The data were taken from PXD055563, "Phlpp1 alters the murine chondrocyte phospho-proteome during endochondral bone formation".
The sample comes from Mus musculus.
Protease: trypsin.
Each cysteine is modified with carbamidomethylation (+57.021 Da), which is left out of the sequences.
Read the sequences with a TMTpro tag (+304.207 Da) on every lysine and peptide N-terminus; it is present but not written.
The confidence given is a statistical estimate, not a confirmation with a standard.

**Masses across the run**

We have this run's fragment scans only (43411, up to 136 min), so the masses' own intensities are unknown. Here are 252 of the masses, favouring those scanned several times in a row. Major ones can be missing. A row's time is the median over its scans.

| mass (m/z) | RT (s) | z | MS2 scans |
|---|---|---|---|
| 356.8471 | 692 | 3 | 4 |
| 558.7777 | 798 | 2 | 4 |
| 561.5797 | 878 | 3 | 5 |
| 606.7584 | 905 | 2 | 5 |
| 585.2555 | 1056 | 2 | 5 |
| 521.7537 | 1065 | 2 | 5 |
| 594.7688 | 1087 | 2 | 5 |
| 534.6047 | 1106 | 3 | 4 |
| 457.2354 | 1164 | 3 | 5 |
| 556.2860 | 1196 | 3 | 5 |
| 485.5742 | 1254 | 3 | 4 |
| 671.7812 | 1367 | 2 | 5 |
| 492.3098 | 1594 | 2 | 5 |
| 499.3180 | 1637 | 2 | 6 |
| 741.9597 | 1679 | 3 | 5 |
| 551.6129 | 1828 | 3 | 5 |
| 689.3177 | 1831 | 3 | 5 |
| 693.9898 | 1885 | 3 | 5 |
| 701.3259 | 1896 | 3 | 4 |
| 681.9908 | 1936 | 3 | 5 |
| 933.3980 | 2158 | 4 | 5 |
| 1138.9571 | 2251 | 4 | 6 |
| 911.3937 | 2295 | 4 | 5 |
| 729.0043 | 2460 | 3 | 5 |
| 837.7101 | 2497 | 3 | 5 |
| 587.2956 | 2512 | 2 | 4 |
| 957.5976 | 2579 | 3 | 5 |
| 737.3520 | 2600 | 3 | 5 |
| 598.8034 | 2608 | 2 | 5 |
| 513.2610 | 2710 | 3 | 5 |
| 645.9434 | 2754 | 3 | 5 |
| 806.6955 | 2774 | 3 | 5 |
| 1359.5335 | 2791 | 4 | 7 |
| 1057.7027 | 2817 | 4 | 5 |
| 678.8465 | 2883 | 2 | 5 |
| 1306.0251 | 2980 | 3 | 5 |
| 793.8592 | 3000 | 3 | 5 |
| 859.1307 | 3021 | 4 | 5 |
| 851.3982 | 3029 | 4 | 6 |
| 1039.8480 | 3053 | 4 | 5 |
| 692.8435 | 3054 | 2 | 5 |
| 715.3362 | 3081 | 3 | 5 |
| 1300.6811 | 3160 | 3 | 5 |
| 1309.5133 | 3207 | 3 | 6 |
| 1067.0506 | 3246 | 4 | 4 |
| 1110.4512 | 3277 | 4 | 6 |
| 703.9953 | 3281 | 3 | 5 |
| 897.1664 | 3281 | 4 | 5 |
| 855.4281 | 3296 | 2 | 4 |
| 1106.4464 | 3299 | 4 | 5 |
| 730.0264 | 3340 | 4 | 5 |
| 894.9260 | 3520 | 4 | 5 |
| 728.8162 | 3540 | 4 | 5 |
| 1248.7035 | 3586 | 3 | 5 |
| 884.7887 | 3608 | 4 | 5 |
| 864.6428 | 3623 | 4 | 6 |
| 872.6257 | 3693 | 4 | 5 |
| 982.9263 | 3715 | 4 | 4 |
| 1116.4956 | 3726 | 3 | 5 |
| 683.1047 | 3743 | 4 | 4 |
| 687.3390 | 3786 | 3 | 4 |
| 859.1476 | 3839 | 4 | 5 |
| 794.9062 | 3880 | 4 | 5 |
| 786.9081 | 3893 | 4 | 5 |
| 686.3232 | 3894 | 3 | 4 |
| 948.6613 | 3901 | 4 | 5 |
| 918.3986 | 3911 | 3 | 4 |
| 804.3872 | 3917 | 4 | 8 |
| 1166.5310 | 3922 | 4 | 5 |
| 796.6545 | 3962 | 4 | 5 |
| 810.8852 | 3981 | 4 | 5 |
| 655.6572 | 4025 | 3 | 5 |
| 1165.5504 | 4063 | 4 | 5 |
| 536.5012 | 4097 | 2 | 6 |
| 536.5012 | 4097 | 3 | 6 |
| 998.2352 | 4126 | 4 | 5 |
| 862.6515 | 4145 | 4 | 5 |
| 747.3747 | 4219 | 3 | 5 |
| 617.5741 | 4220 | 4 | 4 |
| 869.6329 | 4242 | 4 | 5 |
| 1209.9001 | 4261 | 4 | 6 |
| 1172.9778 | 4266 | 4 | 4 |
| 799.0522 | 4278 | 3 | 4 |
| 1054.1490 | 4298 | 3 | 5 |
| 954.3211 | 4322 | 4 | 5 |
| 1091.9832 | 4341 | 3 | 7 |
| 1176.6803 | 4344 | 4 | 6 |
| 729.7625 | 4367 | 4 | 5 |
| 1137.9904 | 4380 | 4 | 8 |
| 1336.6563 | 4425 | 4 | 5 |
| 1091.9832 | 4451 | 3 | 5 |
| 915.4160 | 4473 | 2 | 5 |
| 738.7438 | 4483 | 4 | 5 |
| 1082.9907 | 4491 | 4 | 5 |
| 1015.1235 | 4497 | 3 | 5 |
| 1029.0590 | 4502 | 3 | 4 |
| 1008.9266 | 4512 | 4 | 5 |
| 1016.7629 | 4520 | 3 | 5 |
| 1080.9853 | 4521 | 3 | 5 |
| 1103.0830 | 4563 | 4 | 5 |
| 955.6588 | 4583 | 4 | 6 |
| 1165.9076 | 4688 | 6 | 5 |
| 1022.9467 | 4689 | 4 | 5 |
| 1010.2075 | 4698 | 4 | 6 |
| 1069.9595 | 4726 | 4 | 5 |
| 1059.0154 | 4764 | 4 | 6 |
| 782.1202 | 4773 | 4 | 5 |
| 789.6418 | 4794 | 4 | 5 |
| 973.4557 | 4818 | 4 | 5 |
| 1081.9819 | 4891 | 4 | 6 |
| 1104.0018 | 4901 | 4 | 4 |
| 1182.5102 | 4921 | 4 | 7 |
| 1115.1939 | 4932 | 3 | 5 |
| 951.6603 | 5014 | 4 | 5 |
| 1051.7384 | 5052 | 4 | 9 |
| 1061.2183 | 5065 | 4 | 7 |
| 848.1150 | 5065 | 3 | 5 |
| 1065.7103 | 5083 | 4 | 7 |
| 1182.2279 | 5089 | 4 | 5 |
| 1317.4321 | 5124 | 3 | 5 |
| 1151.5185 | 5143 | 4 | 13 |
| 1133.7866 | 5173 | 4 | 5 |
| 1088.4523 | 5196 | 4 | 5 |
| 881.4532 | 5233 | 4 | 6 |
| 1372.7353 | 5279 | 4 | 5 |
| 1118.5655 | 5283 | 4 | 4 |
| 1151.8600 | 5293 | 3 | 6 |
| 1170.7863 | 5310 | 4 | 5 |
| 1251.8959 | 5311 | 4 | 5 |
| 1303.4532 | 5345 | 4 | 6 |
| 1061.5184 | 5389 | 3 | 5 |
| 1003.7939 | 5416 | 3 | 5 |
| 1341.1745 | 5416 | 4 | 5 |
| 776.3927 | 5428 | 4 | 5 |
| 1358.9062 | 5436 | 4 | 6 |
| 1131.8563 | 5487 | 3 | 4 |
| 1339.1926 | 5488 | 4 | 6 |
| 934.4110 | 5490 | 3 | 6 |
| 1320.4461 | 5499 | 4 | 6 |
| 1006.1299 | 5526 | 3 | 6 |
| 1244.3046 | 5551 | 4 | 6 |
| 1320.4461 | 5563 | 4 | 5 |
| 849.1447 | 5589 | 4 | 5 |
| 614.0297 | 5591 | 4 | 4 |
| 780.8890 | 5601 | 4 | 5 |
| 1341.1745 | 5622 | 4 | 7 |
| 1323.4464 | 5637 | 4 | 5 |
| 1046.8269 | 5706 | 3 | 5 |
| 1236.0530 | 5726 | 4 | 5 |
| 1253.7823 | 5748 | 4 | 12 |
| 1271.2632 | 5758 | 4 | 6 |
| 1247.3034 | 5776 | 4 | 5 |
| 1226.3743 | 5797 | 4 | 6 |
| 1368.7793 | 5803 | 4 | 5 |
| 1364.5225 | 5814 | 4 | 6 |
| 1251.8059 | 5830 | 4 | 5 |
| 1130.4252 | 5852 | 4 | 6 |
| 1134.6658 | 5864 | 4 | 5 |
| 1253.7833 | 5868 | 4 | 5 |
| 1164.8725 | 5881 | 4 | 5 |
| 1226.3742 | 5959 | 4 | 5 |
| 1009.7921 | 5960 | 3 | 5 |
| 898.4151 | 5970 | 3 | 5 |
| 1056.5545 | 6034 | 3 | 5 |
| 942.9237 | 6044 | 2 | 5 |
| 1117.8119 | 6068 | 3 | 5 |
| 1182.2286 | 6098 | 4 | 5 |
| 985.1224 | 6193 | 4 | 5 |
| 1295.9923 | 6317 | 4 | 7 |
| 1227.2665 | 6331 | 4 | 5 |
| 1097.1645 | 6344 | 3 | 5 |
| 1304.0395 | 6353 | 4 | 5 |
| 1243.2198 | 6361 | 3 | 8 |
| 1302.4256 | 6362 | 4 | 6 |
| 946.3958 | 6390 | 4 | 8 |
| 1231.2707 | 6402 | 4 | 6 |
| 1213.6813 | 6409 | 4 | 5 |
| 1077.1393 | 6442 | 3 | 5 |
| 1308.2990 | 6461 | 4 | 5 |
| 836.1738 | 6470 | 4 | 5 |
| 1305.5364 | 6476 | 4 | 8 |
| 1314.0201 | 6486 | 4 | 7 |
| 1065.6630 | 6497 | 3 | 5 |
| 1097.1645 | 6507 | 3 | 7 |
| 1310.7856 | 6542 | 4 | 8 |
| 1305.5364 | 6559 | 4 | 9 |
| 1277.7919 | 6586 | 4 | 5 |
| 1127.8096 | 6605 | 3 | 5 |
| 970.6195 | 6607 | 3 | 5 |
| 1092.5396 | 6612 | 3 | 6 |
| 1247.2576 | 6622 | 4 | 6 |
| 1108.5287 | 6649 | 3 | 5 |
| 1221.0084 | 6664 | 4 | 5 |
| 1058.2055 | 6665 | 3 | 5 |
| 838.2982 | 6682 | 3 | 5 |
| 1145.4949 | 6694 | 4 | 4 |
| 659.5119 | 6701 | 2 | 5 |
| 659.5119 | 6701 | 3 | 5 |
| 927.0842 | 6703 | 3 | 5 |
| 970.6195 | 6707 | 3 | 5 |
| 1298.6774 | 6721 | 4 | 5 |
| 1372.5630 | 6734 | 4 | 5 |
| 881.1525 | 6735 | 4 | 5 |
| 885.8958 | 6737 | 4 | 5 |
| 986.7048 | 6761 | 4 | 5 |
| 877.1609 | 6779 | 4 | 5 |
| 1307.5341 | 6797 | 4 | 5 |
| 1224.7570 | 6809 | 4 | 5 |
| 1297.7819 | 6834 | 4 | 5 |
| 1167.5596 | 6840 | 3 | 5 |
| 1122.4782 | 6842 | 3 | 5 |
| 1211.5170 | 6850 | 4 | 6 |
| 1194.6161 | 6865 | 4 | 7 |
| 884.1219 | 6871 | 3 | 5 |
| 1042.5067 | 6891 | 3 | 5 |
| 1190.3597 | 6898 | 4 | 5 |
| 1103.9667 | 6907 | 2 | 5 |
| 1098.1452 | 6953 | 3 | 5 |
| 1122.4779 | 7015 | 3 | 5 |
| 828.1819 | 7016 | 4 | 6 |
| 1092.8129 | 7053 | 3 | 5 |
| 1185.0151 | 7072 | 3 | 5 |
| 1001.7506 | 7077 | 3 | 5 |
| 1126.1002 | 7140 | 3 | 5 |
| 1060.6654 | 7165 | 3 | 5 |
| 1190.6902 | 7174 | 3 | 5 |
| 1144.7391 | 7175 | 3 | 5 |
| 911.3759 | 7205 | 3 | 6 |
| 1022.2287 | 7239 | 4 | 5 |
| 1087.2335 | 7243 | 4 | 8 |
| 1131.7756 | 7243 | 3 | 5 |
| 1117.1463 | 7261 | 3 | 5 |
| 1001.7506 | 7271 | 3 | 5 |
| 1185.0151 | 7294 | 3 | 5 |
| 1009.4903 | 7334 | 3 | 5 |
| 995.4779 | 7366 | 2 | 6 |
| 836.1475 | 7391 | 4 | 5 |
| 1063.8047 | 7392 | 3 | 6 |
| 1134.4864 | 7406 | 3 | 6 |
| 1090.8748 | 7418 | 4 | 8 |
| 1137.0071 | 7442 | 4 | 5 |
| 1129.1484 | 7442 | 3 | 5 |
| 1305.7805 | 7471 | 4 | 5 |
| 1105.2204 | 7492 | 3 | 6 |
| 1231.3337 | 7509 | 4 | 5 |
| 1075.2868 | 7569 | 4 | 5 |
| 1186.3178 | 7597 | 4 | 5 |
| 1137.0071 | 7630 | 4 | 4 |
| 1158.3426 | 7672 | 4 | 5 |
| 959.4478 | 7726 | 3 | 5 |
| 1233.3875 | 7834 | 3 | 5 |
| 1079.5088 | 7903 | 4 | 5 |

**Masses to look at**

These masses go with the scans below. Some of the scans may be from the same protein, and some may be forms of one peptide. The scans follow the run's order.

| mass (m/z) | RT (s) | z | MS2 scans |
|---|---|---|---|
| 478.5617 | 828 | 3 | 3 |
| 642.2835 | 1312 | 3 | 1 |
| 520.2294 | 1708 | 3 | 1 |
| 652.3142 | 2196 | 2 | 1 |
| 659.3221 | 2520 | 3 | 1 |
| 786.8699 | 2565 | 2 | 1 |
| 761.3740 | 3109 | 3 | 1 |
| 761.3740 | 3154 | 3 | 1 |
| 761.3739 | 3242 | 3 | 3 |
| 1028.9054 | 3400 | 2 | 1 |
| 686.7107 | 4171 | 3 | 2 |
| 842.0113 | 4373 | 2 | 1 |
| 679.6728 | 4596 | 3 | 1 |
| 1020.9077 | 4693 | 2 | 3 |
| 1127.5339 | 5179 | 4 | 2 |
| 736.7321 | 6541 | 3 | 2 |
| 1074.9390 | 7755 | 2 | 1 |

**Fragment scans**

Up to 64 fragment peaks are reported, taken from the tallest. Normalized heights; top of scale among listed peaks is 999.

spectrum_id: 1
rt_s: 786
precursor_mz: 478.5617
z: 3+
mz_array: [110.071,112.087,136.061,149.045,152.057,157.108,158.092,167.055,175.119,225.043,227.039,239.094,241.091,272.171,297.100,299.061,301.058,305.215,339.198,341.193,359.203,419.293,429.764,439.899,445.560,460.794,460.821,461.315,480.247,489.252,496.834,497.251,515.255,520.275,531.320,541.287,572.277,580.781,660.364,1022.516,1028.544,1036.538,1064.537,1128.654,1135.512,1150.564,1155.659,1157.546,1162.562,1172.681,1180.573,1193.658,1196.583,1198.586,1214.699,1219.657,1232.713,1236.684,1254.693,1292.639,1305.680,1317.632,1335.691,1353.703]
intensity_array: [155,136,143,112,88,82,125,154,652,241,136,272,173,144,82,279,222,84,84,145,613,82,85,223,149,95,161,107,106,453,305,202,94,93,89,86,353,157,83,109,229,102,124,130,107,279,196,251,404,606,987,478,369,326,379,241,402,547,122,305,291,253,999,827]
Assignment: RSESGSS[Phospho]PSR [fairly confident]
Annotated peaks:
ion	m/z
Imm-R-NH3	112.087
y1-H2O+	157.108
y1-NH3+	158.092
y1+	175.119
tag ion	305.215
b3++	339.198
y3-H2O+	341.193
y3+	359.203
b1+	461.315
b7-H3PO4++	489.252
y5-H3PO4+	515.255
b2-NH3+	531.320
y6-H3PO4+	572.277
b3-NH3+	660.364

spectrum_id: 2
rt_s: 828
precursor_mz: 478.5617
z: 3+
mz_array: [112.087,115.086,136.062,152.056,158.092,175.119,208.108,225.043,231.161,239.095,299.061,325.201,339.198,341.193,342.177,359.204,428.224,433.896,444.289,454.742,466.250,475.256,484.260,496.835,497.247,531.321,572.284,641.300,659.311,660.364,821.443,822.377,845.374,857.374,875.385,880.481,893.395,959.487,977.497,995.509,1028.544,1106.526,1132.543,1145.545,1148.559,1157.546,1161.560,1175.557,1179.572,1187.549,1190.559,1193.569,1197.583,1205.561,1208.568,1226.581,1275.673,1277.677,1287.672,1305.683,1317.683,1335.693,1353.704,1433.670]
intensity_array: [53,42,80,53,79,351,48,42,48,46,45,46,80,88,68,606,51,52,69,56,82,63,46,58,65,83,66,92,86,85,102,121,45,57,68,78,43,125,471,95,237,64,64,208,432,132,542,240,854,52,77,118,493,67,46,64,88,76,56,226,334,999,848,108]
The same precursor as scan 1. The peaks in common include that scan's b3++, y1+ and y3+.
Assignment: RSESGSS[Phospho]PSR [confident]
Annotated peaks:
ion	m/z
Imm-R-NH3	112.087
y1-NH3+	158.092
y1+	175.119
b1++	231.161
b3++	339.198
y3-H2O+	341.193
y3-NH3+	342.177
y3+	359.204
y4-H3PO4+	428.224
b6++	454.742
b2-NH3+	531.321
y6-H3PO4+	572.284
y7-H3PO4+	659.311
b3-NH3+	660.364
b5+	821.443
y9-H3PO4+	875.385
b7-H3PO4+	977.497
precursor+	1433.670

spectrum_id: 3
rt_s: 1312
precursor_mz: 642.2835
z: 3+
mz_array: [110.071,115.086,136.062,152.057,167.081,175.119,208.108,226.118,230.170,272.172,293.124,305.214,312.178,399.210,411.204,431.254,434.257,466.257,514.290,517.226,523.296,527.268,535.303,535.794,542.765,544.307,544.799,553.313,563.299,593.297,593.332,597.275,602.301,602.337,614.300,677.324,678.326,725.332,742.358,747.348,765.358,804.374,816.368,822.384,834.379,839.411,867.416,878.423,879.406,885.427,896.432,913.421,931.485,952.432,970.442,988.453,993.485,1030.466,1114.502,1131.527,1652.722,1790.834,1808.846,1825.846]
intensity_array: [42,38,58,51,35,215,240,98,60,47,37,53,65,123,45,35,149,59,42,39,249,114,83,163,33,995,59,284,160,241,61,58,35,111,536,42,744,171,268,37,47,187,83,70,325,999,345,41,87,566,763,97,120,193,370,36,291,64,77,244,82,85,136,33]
Assignment: EEDSS[Phospho]PGPQSQSHR [confident]
Annotated peaks:
ion	m/z
Imm-H	110.071
y1+	175.119
PQ internal	226.118
tag ion	305.214
y2+	312.178
y3+	399.210
y7-H2O++	411.204
b1+	434.257
y4+	527.268
a2+	535.303
b2+	563.299
y5-NH3+	597.275
y5+	614.300
b3+	678.326
y6-NH3+	725.332
y6+	742.358
b4-H2O+	747.348
b4+	765.358
y7-NH3+	822.384
b5-H3PO4+	834.379
y7+	839.411
y8-H2O+	878.423
y8-NH3+	879.406
y8+	896.432
b7-H3PO4+	988.453
y9+	993.485

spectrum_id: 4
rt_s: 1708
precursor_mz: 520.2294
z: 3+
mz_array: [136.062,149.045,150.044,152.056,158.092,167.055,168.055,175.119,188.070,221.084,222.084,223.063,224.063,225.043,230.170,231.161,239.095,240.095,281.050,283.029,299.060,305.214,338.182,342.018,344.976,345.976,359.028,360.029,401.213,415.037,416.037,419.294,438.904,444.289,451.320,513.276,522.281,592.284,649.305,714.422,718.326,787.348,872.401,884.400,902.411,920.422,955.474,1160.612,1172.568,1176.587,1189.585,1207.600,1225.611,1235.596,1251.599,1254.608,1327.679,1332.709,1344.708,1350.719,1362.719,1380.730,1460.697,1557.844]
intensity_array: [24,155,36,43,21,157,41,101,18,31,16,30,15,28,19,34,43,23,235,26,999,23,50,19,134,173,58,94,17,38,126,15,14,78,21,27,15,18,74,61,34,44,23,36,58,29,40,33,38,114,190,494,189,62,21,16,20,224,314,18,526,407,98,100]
Assignment: RPSS[Phospho]GNAS[Phospho]YR [leaning]; RPS[Phospho]SGNAS[Phospho]YR [doubtful]
Annotated peaks for the first candidate:
ion	m/z
y1-NH3+	158.092
y1+	175.119
b1++	231.161
tag ion	305.214
y2+	338.182
y5-H3PO4+	592.284
y6-H3PO4+	649.305
b4-H3PO4+	714.422

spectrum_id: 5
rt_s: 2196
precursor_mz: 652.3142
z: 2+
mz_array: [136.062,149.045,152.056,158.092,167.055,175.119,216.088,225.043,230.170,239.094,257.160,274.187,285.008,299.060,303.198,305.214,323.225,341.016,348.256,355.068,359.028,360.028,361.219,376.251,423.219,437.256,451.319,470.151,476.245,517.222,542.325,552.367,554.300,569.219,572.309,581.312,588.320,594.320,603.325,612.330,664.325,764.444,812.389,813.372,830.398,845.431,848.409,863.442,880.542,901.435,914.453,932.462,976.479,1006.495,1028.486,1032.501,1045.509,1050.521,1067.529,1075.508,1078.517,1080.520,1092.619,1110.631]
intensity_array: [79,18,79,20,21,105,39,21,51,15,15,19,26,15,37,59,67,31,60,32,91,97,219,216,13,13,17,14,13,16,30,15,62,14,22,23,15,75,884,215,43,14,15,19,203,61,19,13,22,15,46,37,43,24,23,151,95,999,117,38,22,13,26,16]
Assignment: APS[Phospho]TSDSVR [confident]
Annotated peaks:
ion	m/z
y1-NH3+	158.092
y1+	175.119
y2-NH3+	257.160
y2+	274.187
tag ion	305.214
a1+	348.256
y3+	361.219
b1+	376.251
y4+	476.245
b3-H3PO4+	542.325
precursor-H3PO4++	603.325
y6+	664.325
y8-H3PO4+	830.398
b6-H3PO4+	845.431
b7-H3PO4+	932.462

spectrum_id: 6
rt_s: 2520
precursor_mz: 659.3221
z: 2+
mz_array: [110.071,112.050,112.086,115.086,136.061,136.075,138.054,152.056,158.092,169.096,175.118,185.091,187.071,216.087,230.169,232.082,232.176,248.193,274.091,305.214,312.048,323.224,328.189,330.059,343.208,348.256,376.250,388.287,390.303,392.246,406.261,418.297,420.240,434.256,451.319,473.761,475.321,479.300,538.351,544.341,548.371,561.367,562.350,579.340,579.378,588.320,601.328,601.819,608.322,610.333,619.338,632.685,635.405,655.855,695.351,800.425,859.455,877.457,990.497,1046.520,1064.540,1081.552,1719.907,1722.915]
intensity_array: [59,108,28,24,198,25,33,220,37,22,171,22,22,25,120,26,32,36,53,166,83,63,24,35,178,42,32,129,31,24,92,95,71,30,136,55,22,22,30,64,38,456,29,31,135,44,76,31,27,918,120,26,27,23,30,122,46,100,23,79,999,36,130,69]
Assignment: DSTSLS[Phospho]PAR [confident]
Annotated peaks:
ion	m/z
Imm-R-NH3	112.086
y1-NH3+	158.092
y1+	175.118
tag ion	305.214
y3+	343.208
a1+	392.246
b1+	420.240
b3+	608.322
precursor-H3PO4++	610.333
b4+	695.351
y8-H3PO4+	800.425
b6-H3PO4+	877.457

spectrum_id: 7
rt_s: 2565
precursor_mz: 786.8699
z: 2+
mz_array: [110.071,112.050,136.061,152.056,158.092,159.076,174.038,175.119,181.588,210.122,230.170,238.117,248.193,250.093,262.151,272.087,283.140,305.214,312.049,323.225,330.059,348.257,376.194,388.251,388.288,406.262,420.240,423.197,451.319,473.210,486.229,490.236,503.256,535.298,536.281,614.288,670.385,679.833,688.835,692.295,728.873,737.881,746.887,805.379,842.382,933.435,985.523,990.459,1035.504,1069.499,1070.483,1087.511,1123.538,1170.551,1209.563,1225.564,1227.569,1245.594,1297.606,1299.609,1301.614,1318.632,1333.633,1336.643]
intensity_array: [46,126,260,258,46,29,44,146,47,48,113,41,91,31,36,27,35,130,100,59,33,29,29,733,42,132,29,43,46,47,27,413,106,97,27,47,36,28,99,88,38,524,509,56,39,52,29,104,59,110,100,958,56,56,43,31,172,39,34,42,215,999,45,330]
Assignment: T[Phospho]PGQLSDNNSR [confident]
Annotated peaks:
ion	m/z
y1-NH3+	158.092
y1+	175.119
y2+	262.151
PGQ internal	283.140
tag ion	305.214
y3+	376.194
y4-NH3+	473.210
b1+	486.229
y4+	490.236
b4-H3PO4+	670.385
y6+	692.295
precursor-H3PO4++	737.881
y7+	805.379
y8+	933.435
b7-H3PO4+	985.523
y9+	990.459
y10-H2O+	1069.499
y10-NH3+	1070.483
y10+	1087.511

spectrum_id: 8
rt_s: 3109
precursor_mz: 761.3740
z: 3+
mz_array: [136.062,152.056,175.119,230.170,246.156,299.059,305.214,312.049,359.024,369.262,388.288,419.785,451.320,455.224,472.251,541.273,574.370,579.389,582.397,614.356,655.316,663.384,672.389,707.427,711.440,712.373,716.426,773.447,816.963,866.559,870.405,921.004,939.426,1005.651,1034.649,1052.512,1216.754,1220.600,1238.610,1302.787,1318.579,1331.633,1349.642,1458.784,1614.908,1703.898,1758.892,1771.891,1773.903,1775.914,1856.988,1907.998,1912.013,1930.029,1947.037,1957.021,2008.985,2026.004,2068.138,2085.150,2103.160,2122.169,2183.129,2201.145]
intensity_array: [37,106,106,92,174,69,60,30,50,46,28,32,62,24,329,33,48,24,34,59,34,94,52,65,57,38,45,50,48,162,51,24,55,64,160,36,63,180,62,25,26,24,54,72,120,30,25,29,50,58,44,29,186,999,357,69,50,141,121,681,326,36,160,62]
Assignment: KEPAIS[Phospho]SQNS[Phospho]PEAR [confident]
Annotated peaks:
ion	m/z
y1+	175.119
y2+	246.156
tag ion	305.214
b1++	369.262
y4-NH3+	455.224
y4+	472.251
y5-H3PO4+	541.273
b5++	574.370
y6-H3PO4+	655.316
b8-H3PO4++	716.426
b9-H3PO4++	773.447
b2+	866.559
y8-H3PO4+	870.405
b4+	1034.649
b6-H3PO4+	1216.754
y12-H3PO4+	1318.579

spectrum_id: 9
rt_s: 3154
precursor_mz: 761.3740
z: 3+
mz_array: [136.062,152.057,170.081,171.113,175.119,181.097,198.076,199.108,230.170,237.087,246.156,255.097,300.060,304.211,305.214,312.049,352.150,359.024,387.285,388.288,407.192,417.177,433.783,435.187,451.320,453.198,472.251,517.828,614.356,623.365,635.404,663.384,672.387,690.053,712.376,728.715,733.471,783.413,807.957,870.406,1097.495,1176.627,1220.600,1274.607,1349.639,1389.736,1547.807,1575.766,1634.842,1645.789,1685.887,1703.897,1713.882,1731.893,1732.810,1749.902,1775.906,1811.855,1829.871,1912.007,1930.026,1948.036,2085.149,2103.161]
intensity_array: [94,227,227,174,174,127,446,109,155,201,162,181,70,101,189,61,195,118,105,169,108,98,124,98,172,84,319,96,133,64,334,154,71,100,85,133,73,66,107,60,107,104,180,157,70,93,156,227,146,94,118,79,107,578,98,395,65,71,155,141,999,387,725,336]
Same precursor as scan 8. Recurring here: that scan's y1+, y2+ and y4+.
Assignment: KEPAIS[Phospho]SQNS[Phospho]PEAR [tentative]; KEPAIS[Phospho]S[Phospho]QNSPEAR [doubtful]
Annotated peaks for the first candidate:
ion	m/z
y1+	175.119
y2+	246.156
tag ion	305.214
b2++	433.783
y4+	472.251
b4++	517.828
precursor-H3PO4+++	728.715
y8-H3PO4+	870.406

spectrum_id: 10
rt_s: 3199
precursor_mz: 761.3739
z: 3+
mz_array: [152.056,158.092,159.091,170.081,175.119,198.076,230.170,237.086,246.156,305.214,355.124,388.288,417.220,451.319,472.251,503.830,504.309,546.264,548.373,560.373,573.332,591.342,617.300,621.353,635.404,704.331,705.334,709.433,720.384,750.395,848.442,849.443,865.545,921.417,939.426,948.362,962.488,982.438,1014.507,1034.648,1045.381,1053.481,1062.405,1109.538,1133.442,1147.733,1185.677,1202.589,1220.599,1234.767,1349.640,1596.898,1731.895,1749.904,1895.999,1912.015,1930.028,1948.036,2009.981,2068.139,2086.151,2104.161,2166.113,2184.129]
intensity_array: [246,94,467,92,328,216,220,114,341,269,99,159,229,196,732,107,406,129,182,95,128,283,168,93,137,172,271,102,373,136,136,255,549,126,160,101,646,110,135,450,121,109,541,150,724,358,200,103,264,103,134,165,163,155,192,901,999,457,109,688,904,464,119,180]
The same precursor as scan 8. A modification may sit on another residue here, which would move the fragments between the two sites. Shared peaks include scan 8's b4+, y1+, y2+ and y4+.
Assignment: KEPAISS[Phospho]QNS[Phospho]PEAR [leaning]; KEPAIS[Phospho]SQNS[Phospho]PEAR [doubtful]
Annotated peaks for the first candidate:
ion	m/z
y1-NH3+	158.092
y1+	175.119
y2+	246.156
tag ion	305.214
y4+	472.251
b4+	1034.648
b5+	1147.733
b6+	1234.767

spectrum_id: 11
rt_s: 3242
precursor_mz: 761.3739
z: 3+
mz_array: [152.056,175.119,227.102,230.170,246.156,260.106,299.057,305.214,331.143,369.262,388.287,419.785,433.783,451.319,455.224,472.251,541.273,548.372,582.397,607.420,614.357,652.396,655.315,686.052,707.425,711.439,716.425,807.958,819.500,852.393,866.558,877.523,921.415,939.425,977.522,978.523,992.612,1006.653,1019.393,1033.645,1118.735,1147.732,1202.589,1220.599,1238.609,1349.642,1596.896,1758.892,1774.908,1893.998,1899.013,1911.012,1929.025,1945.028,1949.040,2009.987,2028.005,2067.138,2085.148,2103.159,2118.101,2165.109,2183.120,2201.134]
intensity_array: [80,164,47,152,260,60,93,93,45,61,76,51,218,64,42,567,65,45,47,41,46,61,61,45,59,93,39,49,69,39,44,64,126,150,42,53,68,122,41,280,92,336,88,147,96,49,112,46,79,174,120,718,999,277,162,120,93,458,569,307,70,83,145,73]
The same precursor as scan 8, but 2 min later. A modification may sit on another residue here, which would move the fragments between the two sites. Shared peaks include scan 8's b1++, b2+, y1+, y2+ and y4+.
Assignment: KEPAISS[Phospho]QNS[Phospho]PEAR [tentative]; KEPAIS[Phospho]SQNS[Phospho]PEAR [tentative]
Annotated peaks for the first candidate:
ion	m/z
y1+	175.119
y2+	246.156
tag ion	305.214
b1++	369.262
b2++	433.783
y4-NH3+	455.224
y4+	472.251
y5-H3PO4+	541.273
b7-H3PO4++	652.396
y6-H3PO4+	655.315
b8-H3PO4++	716.425
b2+	866.558
b5+	1147.732

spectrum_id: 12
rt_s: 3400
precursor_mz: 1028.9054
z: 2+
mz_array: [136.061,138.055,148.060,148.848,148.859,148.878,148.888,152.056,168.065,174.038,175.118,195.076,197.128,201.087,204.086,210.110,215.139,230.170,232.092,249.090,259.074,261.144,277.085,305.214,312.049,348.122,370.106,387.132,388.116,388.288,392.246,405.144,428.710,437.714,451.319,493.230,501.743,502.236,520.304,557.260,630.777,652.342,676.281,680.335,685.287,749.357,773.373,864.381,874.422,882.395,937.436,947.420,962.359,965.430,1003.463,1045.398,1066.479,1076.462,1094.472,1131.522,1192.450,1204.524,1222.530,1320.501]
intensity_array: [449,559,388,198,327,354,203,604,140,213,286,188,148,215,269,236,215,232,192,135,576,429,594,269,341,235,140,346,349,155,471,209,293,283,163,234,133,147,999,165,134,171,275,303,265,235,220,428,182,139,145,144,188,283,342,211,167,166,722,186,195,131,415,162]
Assignment: SQCS[Phospho]DTEQM[Oxidation]EAELE [fairly confident]
Annotated peaks:
ion	m/z
y1+	148.060
y2+	261.144
tag ion	305.214
M[Oxidation]EA internal	348.122
EQM[Oxidation]-H2O internal	387.132
b1+	392.246
EQM[Oxidation] internal	405.144
b2+	520.304
a3+	652.342
b3+	680.335
b4-H3PO4+	749.357
b5-H3PO4+	864.381
b5+	962.359
b6-H3PO4+	965.430
b6-H2O+	1045.398
b7-H3PO4+	1094.472
b7+	1192.450
b8-H3PO4+	1222.530
b8+	1320.501

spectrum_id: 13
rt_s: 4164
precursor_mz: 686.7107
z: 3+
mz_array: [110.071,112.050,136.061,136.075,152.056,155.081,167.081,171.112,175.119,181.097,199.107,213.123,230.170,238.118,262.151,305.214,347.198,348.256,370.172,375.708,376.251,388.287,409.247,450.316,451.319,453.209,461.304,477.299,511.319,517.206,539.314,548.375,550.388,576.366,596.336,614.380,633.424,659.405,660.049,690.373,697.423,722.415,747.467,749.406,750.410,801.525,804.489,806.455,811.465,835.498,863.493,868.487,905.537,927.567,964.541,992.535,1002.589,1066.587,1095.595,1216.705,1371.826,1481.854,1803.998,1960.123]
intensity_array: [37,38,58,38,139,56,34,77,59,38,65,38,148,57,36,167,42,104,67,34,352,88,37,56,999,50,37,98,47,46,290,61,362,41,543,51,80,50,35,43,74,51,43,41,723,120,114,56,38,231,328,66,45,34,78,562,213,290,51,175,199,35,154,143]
Assignment: AYGPGIEPTGNM[Oxidation]VK [confident]
Annotated peaks:
ion	m/z
Imm-Y	136.075
GP internal	155.081
GI internal	171.112
PT-H2O internal	181.097
PT internal	199.107
tag ion	305.214
a1+	348.256
PTGN internal	370.172
b1+	376.251
y1+	451.319
a2+	511.319
PTGNM[Oxidation] internal	517.206
b2+	539.314
y2+	550.388
b3+	596.336
y3-CH4SO+	633.424
y3+	697.423
a5+	722.415
y4-CH4SO+	747.467
b5+	750.410
y5-CH4SO+	804.489
y4+	811.465
a6+	835.498
b6+	863.493
y5+	868.487
y6-CH4SO+	905.537
a7+	964.541
b7+	992.535
y7-CH4SO+	1002.589
y7+	1066.587

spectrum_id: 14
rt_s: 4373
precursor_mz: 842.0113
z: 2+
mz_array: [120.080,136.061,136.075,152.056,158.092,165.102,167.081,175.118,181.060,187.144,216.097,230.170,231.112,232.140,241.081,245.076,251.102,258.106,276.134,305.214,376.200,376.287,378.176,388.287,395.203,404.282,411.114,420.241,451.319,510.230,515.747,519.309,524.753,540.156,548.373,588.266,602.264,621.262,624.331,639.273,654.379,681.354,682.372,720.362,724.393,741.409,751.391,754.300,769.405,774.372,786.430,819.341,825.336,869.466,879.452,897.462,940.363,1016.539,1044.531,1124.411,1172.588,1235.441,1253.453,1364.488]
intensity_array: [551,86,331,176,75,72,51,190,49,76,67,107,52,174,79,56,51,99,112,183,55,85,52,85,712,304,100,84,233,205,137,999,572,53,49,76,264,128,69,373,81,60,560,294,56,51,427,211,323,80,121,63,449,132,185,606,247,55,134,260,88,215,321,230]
Assignment: unidentified

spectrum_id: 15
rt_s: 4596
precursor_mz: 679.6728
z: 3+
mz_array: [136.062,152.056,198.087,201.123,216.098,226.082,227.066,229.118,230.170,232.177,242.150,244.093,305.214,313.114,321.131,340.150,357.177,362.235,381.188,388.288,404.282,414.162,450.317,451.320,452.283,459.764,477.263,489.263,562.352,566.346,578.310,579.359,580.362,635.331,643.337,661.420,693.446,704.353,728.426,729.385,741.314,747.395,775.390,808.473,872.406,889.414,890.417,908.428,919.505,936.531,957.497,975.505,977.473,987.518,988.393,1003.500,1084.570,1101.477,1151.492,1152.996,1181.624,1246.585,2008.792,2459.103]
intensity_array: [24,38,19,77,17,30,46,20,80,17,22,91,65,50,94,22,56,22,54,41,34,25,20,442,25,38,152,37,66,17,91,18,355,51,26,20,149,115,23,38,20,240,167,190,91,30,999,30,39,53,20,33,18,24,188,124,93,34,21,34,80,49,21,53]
Assignment: GDTGS[Phospho]ADIQDLEK [confident]
Annotated peaks:
ion	m/z
DI-CO internal	201.123
QD-CO internal	216.098
DI internal	229.118
IQ internal	242.150
QD internal	244.093
tag ion	305.214
DIQ internal	357.177
b1+	362.235
y1+	451.320
y5-H2O++	459.764
b2+	477.263
y2-H2O+	562.352
b3+	578.310
y2+	580.362
b4+	635.331
y3+	693.446
b5-H3PO4+	704.353
b6-H3PO4+	775.390
y4+	808.473
b7-H3PO4+	890.417
y5-NH3+	919.505
y5+	936.531
b7+	988.393
b8-H3PO4+	1003.500
b8+	1101.477
b10-H3PO4+	1246.585

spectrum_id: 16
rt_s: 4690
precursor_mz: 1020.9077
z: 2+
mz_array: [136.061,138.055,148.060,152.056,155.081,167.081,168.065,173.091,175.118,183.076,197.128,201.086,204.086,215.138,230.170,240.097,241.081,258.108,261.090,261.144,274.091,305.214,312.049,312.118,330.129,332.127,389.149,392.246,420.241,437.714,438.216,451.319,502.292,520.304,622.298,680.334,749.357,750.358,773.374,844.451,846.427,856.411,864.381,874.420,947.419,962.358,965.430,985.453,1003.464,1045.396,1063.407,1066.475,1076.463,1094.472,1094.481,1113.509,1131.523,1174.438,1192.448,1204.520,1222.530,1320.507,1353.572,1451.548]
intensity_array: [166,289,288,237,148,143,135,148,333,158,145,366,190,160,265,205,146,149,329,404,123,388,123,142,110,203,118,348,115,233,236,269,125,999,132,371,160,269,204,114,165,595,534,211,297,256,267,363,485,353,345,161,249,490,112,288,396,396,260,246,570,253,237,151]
Compared with scan 12, this peptide measures about 16.00 Da lighter. The peaks in common include scan 12's b1+, b2+, b3+, b5+, b7+, b8+, y1+ and y2+.
Assignment: SQCS[Phospho]DTEQMEAELE [confident]
Annotated peaks:
ion	m/z
y1+	148.060
EA-CO internal	173.091
EA-H2O internal	183.076
EA internal	201.086
EQ-H2O internal	240.097
EQ internal	258.108
ME internal	261.090
y2+	261.144
tag ion	305.214
EAE-H2O internal	312.118
EAE internal	330.129
MEA internal	332.127
EQM internal	389.149
b1+	392.246
b2-H2O+	502.292
b2+	520.304
b3+	680.334
b4-H3PO4+	749.357
b5-H3PO4+	864.381
b5+	962.358
b6-H3PO4+	965.430
b6-H2O+	1045.396
b6+	1063.407
b7-H3PO4+	1094.472
b7-H2O+	1174.438
b7+	1192.448
b8-H3PO4+	1222.530
b8+	1320.507
b9-H3PO4+	1353.572
b9+	1451.548

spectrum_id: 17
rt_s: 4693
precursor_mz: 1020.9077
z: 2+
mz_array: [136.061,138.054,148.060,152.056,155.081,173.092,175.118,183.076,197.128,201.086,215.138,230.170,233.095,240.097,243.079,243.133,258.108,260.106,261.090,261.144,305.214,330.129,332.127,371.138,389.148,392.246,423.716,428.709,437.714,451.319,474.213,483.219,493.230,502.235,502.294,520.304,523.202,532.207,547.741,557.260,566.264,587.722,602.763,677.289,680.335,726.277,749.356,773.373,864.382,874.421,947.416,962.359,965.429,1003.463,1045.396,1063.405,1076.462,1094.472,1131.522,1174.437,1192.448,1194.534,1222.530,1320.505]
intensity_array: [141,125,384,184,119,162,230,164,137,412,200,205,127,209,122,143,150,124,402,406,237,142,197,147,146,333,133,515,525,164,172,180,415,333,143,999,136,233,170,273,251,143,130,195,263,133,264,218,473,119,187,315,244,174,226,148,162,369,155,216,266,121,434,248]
Same precursor as scan 16 and at about the same time. Shared peaks include that scan's b2+, b3+, b5+, b6+, b7+, b8+, y1+ and y2+.
Assignment: SQCS[Phospho]DTEQMEAELE [confident]
Annotated peaks:
ion	m/z
y1+	148.060
y2-H2O+	243.133
y2+	261.144
tag ion	305.214
EAE internal	330.129
MEA internal	332.127
EQM-H2O internal	371.138
EQM internal	389.148
b1+	392.246
b2-H2O+	502.294
b2+	520.304
b3+	680.335
b4-H3PO4+	749.356
b5-H3PO4+	864.382
b5+	962.359
b6-H3PO4+	965.429
b6-H2O+	1045.396
b6+	1063.405
b7-H3PO4+	1094.472
b7-H2O+	1174.437
b7+	1192.448
b8-H3PO4+	1222.530
b8+	1320.505

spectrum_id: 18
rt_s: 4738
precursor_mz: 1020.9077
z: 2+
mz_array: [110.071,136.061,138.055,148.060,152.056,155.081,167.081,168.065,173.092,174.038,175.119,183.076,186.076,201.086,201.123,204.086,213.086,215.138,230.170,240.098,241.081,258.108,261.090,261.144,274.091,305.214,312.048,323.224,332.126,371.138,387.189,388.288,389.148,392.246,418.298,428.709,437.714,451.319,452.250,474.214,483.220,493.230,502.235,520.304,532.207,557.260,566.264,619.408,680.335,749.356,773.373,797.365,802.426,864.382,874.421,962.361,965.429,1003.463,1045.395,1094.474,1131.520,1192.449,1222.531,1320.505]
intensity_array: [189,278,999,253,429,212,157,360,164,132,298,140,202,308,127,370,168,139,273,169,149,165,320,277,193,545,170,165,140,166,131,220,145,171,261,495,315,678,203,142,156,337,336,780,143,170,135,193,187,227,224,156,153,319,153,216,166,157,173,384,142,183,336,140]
Same precursor as scan 16. Recurring here: scan 16's b1+, b2+, b3+, b5+, b7+, b8+, y1+ and y2+.
Assignment: SQCS[Phospho]DTEQMEAELE [confident]
Annotated peaks:
ion	m/z
y1+	148.060
y2+	261.144
tag ion	305.214
MEA internal	332.126
EQM-H2O internal	371.138
EQM internal	389.148
b1+	392.246
b2+	520.304
b3+	680.335
b4-H3PO4+	749.356
b5-H3PO4+	864.382
b5+	962.361
b6-H3PO4+	965.429
b6-H2O+	1045.395
b7-H3PO4+	1094.474
b7+	1192.449
b8-H3PO4+	1222.531
b8+	1320.505

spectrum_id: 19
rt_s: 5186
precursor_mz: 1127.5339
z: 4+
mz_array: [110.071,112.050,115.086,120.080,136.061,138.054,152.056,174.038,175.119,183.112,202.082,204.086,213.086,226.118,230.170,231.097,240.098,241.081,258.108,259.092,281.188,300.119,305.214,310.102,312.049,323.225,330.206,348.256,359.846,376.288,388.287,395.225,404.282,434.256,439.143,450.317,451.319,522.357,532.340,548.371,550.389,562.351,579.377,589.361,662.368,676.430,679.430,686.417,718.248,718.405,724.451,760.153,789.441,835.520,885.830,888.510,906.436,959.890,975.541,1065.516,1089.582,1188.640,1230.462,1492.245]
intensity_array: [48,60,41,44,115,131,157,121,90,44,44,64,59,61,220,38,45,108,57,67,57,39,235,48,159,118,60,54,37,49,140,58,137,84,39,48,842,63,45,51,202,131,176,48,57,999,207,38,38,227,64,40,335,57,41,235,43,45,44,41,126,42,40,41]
Assignment: unidentified

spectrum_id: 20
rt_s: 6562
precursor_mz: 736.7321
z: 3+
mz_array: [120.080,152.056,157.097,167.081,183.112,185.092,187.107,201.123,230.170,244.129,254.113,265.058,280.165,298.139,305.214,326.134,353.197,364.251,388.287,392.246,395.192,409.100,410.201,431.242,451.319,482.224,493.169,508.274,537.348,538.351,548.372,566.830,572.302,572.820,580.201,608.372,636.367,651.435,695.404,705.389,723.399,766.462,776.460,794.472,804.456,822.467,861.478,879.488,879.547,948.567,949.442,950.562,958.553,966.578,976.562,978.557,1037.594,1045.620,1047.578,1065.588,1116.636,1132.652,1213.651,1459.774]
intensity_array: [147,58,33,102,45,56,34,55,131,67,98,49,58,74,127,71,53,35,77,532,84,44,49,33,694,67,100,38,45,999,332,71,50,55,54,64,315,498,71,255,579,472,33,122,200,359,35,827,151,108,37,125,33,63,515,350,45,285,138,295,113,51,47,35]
Assignment: SPFSVGVSPS[Phospho]LDLSK [leaning]; SPFSVGVS[Phospho]PSLDLSK [doubtful]
Annotated peaks for the first candidate:
ion	m/z
Imm-F	120.080
VG internal	157.097
SP-H2O internal	167.081
LS-H2O internal	183.112
SP internal	185.092
SV internal	187.107
LS internal	201.123
SVG internal	244.129
PS[Phospho] internal	265.058
tag ion	305.214
a1+	364.251
b1+	392.246
y1+	451.319
PS[Phospho]LD internal	493.169
y2+	538.351
y8-H3PO4++	566.830
y7++	572.302
a3+	608.372
b3+	636.367
y3+	651.435
a4+	695.404
b4-H2O+	705.389
b4+	723.399
y4+	766.462
a5+	794.472
b5-H2O+	804.456
b5+	822.467
b6-H2O+	861.478
b6+	879.488
y5+	879.547
y6-H3PO4+	948.567
a7+	950.562
b7+	978.557
a8+	1037.594
y7-H3PO4+	1045.620
b8-H2O+	1047.578
b8+	1065.588
y8-H3PO4+	1132.652
b12-H3PO4+	1459.774

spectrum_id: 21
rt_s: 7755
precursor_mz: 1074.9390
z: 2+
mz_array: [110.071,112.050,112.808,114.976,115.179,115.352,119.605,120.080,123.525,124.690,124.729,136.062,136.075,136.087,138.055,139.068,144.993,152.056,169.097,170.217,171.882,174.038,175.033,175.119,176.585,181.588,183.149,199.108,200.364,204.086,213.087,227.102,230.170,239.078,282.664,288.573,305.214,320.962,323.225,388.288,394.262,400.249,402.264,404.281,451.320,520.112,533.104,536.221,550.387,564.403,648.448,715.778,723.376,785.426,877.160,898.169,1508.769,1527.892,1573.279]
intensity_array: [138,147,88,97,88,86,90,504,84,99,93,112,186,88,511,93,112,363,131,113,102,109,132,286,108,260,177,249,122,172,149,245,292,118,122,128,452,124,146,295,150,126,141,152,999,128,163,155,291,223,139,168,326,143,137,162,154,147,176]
Assignment: unknown

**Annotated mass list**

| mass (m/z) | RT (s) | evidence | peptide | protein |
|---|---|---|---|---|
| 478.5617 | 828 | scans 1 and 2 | RSESGSS[Phospho]PSR | Myc |
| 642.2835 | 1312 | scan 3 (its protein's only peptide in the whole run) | EEDSS[Phospho]PGPQSQSHR | Zrsr2-ps1 (rests on one peptide) |
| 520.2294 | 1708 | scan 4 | RPSS[Phospho]GNAS[Phospho]YR (site uncertain) | Dst |
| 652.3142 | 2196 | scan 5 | APS[Phospho]TSDSVR | Tcea1 |
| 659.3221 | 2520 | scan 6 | DSTSLS[Phospho]PAR | Myc |
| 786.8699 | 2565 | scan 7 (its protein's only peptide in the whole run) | T[Phospho]PGQLSDNNSR | Vps26b (rests on one peptide) |
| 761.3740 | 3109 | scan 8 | KEPAIS[Phospho]SQNS[Phospho]PEAR | Tcea1 |
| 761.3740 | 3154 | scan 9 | KEPAIS[Phospho]SQNS[Phospho]PEAR (site uncertain) | Tcea1 |
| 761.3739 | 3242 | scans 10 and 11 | KEPAISS[Phospho]QNS[Phospho]PEAR (site uncertain) | Tcea1 |
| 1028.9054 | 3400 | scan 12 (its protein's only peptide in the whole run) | SQCS[Phospho]DTEQM[Oxidation]EAELE | Abhd2 (rests on one peptide) |
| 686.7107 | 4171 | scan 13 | AYGPGIEPTGNM[Oxidation]VK | Flna |
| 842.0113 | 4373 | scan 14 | not assigned | - |
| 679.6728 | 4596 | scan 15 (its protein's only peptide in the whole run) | GDTGS[Phospho]ADIQDLEK | Srprb (rests on one peptide) |
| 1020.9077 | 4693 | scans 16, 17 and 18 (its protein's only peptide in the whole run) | SQCS[Phospho]DTEQMEAELE | Abhd2 (rests on one peptide) |
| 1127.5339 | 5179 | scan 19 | not assigned | - |
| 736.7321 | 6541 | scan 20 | SPFSVGVSPS[Phospho]LDLSK (site uncertain) | Flna |
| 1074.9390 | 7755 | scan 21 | not assigned | - |

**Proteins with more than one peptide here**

- Scans 1, 2 and 6: 2 peptides of Myc proto-oncogene protein (Myc, P01108). These scans cover residues 174-182 and 291-300 of its 454 residues.
- Scans 5, 8, 9, 10 and 11: 2 peptides of Transcription elongation factor A protein 1 (Tcea1, P10711). These scans cover residues 91-104 and 133-141 of its 301 residues.
- Scans 13 and 20: 2 peptides of Filamin-A (Flna, Q8BTM8). These scans cover residues 286-299 and 959-973 of its 2647 residues.